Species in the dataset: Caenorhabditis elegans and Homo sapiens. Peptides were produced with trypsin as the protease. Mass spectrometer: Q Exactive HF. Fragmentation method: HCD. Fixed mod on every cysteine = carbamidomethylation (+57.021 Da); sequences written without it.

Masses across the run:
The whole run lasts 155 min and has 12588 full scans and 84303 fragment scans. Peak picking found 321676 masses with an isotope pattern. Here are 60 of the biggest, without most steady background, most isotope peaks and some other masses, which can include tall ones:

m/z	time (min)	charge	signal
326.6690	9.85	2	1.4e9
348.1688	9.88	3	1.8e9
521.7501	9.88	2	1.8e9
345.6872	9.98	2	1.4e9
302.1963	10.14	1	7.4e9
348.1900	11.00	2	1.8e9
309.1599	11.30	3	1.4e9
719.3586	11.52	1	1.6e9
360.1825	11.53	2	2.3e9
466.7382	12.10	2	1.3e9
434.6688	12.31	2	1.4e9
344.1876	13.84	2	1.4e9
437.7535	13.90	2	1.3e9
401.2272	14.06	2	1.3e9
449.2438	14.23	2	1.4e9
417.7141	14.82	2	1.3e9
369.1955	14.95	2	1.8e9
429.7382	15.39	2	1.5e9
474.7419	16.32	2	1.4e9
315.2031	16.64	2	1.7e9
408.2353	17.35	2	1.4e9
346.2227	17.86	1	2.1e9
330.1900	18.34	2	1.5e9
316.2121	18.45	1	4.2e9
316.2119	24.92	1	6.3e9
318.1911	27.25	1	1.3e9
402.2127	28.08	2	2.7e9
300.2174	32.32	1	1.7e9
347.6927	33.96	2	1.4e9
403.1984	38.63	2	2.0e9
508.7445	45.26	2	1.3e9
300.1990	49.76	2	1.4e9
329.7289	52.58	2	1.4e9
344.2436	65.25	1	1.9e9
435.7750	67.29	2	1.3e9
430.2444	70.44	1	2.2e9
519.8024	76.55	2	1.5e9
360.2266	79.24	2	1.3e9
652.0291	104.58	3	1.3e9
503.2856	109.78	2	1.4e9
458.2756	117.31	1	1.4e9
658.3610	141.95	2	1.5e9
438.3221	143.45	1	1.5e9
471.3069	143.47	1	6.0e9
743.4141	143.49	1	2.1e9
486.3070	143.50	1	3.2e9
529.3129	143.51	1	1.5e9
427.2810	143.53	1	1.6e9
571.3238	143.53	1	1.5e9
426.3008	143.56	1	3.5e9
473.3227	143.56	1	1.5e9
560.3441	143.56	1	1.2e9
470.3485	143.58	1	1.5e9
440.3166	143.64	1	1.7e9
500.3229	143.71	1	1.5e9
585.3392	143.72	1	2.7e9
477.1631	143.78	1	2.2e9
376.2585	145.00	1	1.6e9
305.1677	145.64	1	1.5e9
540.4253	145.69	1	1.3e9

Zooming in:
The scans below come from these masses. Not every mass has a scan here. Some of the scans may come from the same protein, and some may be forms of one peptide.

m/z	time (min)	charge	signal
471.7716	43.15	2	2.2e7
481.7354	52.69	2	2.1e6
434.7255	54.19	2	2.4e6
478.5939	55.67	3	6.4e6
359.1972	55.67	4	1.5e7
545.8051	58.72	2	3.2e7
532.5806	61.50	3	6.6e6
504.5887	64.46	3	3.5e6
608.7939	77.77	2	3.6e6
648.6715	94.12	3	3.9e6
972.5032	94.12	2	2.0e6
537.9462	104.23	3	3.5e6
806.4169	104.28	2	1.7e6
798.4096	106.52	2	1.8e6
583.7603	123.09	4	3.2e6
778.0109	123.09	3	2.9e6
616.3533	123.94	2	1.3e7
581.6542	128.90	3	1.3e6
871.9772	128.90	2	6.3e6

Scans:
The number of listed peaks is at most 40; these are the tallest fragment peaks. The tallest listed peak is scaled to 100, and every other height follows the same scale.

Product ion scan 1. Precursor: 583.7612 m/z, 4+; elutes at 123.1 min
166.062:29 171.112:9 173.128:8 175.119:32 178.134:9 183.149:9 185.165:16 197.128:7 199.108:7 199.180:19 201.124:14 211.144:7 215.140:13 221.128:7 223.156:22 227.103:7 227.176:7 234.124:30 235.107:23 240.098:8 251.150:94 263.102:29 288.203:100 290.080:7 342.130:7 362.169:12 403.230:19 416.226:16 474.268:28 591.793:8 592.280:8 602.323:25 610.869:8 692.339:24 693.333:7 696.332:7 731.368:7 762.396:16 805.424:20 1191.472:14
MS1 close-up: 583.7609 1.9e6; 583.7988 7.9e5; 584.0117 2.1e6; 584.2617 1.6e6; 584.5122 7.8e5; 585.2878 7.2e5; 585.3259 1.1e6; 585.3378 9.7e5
Peptide matches:
1) LHPEDFAFHM(ox)AECEQADLR	90%
Identified fragments:
175.12  y1
199.11  PE-CO internal
223.16  a2
227.10  PE internal
251.15  b2
288.20  y2
290.08  EC internal
342.13  PED internal
403.23  y3
474.27  y4
602.32  y5
731.37  y6
Further peaks fit a co-eluting peptide: DFVIFEPGSR (2+), giving b2 263.10, b3 362.17, y4 416.23, y6 692.34, y7 805.42

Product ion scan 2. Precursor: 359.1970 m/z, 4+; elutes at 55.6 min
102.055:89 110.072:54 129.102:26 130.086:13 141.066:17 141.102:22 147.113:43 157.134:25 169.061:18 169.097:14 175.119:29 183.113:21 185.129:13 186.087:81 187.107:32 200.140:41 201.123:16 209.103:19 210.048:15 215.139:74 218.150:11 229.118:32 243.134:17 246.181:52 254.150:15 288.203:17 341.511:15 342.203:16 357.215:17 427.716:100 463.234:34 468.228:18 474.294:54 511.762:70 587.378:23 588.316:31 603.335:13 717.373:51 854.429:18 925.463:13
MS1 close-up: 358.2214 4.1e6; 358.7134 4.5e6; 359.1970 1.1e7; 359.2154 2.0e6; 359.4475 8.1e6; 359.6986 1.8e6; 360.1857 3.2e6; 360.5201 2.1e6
Peptide matches:
1) IANIPAHEYHIR	99%
Identified fragments:
102.06  imm. E
110.07  imm. H
157.13  a2
175.12  y1
185.13  b2
288.20  y2
341.51  y8+++
427.72  y6++
463.23  y7++
511.76  y8++
717.37  y5
854.43  y6
925.46  y7

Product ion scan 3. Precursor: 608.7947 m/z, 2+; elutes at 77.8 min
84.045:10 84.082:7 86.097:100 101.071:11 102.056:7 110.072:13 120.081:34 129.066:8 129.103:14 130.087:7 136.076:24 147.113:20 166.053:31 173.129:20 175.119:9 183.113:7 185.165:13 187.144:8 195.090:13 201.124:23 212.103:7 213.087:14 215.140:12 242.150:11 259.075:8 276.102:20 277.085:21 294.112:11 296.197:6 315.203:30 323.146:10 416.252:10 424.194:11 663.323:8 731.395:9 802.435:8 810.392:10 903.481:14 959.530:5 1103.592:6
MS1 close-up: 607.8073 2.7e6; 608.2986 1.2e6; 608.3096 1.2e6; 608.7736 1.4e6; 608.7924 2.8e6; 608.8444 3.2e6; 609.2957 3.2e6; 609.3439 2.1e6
Peptide matches:
1) GHQTPAAFLQM(ox)	99%
Identified fragments:
84.05  imm. Q-NH3
86.10  imm. L/I
101.07  imm. Q
102.06  y1-CH4SO
110.07  imm. H
120.08  imm. F
166.05  y1
195.09  b2
242.15  LQ internal
276.10  y2-H2O
277.09  y2-NH3
294.11  y2
323.15  b3
424.19  b4
663.32  b7
810.39  b8

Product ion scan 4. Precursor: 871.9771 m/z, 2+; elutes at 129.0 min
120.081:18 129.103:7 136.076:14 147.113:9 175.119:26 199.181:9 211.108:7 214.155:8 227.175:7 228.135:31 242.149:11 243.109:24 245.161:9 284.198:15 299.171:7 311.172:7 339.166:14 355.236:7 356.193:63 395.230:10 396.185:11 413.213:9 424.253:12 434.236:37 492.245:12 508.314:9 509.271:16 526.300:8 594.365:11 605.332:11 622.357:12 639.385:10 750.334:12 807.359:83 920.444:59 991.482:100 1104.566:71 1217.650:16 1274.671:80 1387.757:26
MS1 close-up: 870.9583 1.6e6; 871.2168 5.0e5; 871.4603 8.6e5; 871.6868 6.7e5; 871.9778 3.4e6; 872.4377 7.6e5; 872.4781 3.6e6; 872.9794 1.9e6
Peptide matches:
1) LNQLGLLAIGNSDTSAR	99%
Identified fragments:
175.12  y1
199.18  LL-CO internal
211.11  b2-NH3
214.16  QL-CO internal
227.18  LL internal
228.14  b2
242.15  QL internal
243.11  NQ internal
284.20  LGL internal
299.17  QLG internal
339.17  b3-NH3
355.24  GLLA internal
356.19  b3
413.21  NQLG internal
434.24  y4
509.27  b5-NH3
526.30  b5
622.36  b6-NH3
639.39  b6
750.33  y7
807.36  y8
920.44  y9
991.48  y10
1104.57  y11
1217.65  y12
1274.67  y13
1387.76  y14

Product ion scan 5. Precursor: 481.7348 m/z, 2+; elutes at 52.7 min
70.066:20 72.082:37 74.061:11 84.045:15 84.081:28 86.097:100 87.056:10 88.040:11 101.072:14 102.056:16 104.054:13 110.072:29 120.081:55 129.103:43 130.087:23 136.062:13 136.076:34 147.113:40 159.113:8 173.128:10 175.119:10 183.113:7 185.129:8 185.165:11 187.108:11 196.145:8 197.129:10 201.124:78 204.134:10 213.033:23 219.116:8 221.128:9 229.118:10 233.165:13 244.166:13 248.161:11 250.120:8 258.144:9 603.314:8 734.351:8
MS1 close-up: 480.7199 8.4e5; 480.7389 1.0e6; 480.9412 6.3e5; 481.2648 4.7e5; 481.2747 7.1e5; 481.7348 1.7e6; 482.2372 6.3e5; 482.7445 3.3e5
Peptide matches:
1) DLMDNVQK	60%
Identified fragments:
72.08  imm. V
84.05  imm. Q-NH3
84.08  imm. K-NH3
86.10  imm. L/I
87.06  imm. N
88.04  a1
101.07  imm. Q
104.05  imm. M
129.10  y1-H2O
130.09  y1-NH3
147.11  y1
201.12  a2
229.12  b2
258.14  y2-NH3
603.31  y5
734.35  y6

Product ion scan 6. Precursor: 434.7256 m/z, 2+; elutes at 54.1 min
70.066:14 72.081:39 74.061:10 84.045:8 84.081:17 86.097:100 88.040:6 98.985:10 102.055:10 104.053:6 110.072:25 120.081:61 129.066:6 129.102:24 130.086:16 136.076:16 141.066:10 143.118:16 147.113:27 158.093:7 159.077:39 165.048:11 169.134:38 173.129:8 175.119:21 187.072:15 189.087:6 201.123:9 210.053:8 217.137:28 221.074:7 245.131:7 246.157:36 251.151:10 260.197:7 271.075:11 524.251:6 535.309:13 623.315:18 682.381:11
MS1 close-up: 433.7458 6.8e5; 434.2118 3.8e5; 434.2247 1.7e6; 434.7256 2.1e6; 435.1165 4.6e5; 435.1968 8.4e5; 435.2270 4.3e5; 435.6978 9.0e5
Peptide matches:
1) DAFSTSIK	98%
Identified fragments:
74.06  imm. T
84.08  imm. K-NH3
86.10  imm. L/I
88.04  a1
120.08  imm. F
129.10  y1-H2O
130.09  y1-NH3
147.11  y1
159.08  a2
173.13  SI-CO internal
187.07  b2
189.09  ST internal
201.12  SI internal
260.20  y2
535.31  y5
682.38  y6

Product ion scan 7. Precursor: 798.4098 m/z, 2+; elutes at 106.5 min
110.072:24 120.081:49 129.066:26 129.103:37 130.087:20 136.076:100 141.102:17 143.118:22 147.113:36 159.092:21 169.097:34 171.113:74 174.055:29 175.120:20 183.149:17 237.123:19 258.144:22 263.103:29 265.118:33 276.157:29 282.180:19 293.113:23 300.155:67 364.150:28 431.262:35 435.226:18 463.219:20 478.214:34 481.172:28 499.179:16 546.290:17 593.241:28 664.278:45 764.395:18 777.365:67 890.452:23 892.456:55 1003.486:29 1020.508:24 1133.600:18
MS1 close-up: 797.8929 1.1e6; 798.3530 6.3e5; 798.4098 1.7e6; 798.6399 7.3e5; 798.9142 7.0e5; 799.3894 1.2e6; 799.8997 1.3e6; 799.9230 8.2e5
Peptide matches:
1) VAEYIQGAFAN(deam)GNIK	98%
Identified fragments:
120.08  imm. F
129.07  GA internal
129.10  y1-H2O
130.09  y1-NH3
136.08  imm. Y
143.12  a2
147.11  y1
171.11  b2
265.12  EY-CO internal
293.11  EY internal
300.16  b3
364.15  AEY internal
431.26  y4
435.23  a4
463.22  b4
546.29  y5
764.40  y7
892.46  y9
1003.49  y10-NH3
1020.51  y10
1133.60  y11

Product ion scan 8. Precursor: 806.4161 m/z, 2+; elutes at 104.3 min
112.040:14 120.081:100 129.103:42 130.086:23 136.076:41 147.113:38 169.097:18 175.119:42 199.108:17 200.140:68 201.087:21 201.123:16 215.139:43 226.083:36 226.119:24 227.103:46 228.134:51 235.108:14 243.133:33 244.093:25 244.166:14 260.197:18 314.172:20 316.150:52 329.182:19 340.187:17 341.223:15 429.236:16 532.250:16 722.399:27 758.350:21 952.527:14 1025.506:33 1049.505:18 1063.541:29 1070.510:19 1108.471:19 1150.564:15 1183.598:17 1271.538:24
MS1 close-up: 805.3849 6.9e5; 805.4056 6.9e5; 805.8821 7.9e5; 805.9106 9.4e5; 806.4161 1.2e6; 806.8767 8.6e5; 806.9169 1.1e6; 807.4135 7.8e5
Peptide matches:
1) SDLLLADTDLAEAHK	90%
Identified fragments:
129.10  y1-H2O
130.09  y1-NH3
147.11  y1
316.15  b3
429.24  b4
1070.51  y10
1183.60  y11

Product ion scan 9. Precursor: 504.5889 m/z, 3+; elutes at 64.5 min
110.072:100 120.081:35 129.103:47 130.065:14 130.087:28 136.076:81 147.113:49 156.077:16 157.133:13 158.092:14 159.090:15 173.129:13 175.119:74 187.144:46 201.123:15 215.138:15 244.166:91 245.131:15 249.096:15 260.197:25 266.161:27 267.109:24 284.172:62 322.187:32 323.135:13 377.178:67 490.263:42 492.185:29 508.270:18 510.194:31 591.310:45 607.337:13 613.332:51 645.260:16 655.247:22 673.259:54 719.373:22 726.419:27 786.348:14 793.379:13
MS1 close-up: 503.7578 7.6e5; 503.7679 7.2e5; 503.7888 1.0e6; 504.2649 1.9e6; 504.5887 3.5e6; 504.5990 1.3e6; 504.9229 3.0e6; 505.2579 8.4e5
Peptide matches:
1) EHENYLISEIHK	99%
Identified fragments:
110.07  imm. H
129.10  y1-H2O
130.09  y1-NH3
136.08  imm. Y
147.11  y1
173.13  IS-CO internal
201.12  IS internal
249.10  b2-H2O
266.16  y2-H2O
267.11  b2
284.17  y2
492.19  b4-H2O
510.19  b4
613.33  y5
645.26  a5
655.25  b5-H2O
673.26  b5
726.42  y6
786.35  b6

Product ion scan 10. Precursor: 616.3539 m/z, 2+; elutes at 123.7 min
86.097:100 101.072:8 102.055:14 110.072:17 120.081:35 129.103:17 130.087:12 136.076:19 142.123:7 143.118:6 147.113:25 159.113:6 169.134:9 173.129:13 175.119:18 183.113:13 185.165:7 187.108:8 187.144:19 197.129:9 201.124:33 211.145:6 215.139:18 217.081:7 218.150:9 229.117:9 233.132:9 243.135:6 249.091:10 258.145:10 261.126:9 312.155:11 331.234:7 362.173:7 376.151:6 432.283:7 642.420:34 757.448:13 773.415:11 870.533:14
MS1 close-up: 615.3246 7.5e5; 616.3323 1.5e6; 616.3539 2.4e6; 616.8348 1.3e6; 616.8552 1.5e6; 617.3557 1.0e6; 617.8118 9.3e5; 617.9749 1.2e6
Peptide matches:
1) LTM(ox)LDPLTLAK	99%
Identified fragments:
86.10  imm. L/I
129.10  y1-H2O
130.09  y1-NH3
147.11  y1
187.14  a2
197.13  b2-H2O
201.12  y2-NH3
211.15  PL internal
215.14  b2
218.15  y2
229.12  LD internal
233.13  M(ox)L-CO internal
249.09  TM(ox) internal
261.13  M(ox)L internal
331.23  y3
362.17  b3
432.28  y4
642.42  y6
757.45  y7
870.53  y8

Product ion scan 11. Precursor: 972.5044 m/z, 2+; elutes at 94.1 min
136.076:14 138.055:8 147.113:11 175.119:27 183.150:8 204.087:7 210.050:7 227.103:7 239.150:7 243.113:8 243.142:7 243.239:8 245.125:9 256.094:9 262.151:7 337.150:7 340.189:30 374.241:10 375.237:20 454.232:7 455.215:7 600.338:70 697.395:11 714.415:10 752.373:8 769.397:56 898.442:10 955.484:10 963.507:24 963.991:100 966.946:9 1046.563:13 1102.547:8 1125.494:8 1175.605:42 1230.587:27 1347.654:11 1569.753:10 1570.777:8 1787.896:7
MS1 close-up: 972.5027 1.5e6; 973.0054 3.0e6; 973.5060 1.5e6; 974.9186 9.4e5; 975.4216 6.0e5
Peptide matches:
1) RVQNVGDEFGQPIEISR	99%
Identified fragments:
175.12  y1
239.15  b2-NH3
245.13  y2-NH3
262.15  y2
340.19  PIE internal
375.24  y3
600.34  y5-NH3
697.40  y6-NH3
714.42  y6
752.37  b7-NH3
769.40  b7
898.44  b8
963.99  parent-NH3++
1046.56  y9
1175.61  y10
1230.59  b11
1347.65  y12
1787.90  y16

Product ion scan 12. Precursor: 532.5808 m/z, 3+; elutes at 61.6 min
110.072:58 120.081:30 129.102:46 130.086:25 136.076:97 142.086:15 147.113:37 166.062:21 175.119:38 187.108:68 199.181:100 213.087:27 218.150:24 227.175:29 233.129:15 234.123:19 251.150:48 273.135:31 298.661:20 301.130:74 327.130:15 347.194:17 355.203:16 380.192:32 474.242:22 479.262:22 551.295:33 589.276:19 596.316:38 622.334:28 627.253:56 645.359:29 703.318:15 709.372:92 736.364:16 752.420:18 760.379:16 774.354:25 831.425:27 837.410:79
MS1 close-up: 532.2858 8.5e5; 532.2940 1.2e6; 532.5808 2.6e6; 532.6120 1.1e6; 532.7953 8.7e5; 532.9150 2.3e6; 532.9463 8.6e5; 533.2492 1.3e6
Peptide matches:
1) HYPNDPYSAYNVR	99%
Identified fragments:
110.07  imm. H
136.08  imm. Y
175.12  y1
273.14  a2
301.13  b2
327.13  PND internal
551.30  y4
622.33  y5
627.25  b5
709.37  y6

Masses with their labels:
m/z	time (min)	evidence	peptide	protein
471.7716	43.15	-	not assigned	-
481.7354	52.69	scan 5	DLMDNVQK (uncertain)	ubh-2, if the peptide is right
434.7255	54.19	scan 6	DAFSTSIK	ubh-2
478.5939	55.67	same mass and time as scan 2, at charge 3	IANIPAHEYHIR	mrpl-35
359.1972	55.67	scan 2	IANIPAHEYHIR	mrpl-35
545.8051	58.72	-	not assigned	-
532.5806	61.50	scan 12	HYPNDPYSAYNVR	mrpl-35
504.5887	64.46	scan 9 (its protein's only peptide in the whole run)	EHENYLISEIHK	hum-8 (rests on one peptide)
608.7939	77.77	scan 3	GHQTPAAFLQM(ox)	lap-2
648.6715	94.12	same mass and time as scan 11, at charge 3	RVQNVGDEFGQPIEISR	lap-2
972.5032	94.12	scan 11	RVQNVGDEFGQPIEISR	lap-2
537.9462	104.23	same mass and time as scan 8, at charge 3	SDLLLADTDLAEAHK	ubh-2
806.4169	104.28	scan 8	SDLLLADTDLAEAHK	ubh-2
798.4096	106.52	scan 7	VAEYIQGAFAN(deam)GNIK	lap-2
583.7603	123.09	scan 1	LHPEDFAFHM(ox)AECEQADLR	lap-2
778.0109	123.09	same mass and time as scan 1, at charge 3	LHPEDFAFHM(ox)AECEQADLR	lap-2
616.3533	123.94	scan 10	LTM(ox)LDPLTLAK	lap-2
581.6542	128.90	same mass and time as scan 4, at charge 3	LNQLGLLAIGNSDTSAR	lap-2
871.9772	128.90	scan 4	LNQLGLLAIGNSDTSAR	lap-2

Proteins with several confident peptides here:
- Scans 1, 3, 4, 7, 10 and 11: 6 peptides of Putative aminopeptidase W07G4.4 (lap-2, Q27245). These scans cover residues 156-172, 203-217, 359-369, 414-449 and 462-472 of its 522 residues.
- Scans 2 and 12: 2 peptides of Large ribosomal subunit protein bL35m (mrpl-35, Q21454). These scans cover residues 25-36 and 111-123 of its 158 residues.
- Scans 6 and 8: 2 peptides of Ubiquitin carboxyl-terminal hydrolase (ubh-2, Q8MNY0). These scans cover residues 135-149 and 201-208 of its 227 residues. Scan 5 may belong here too.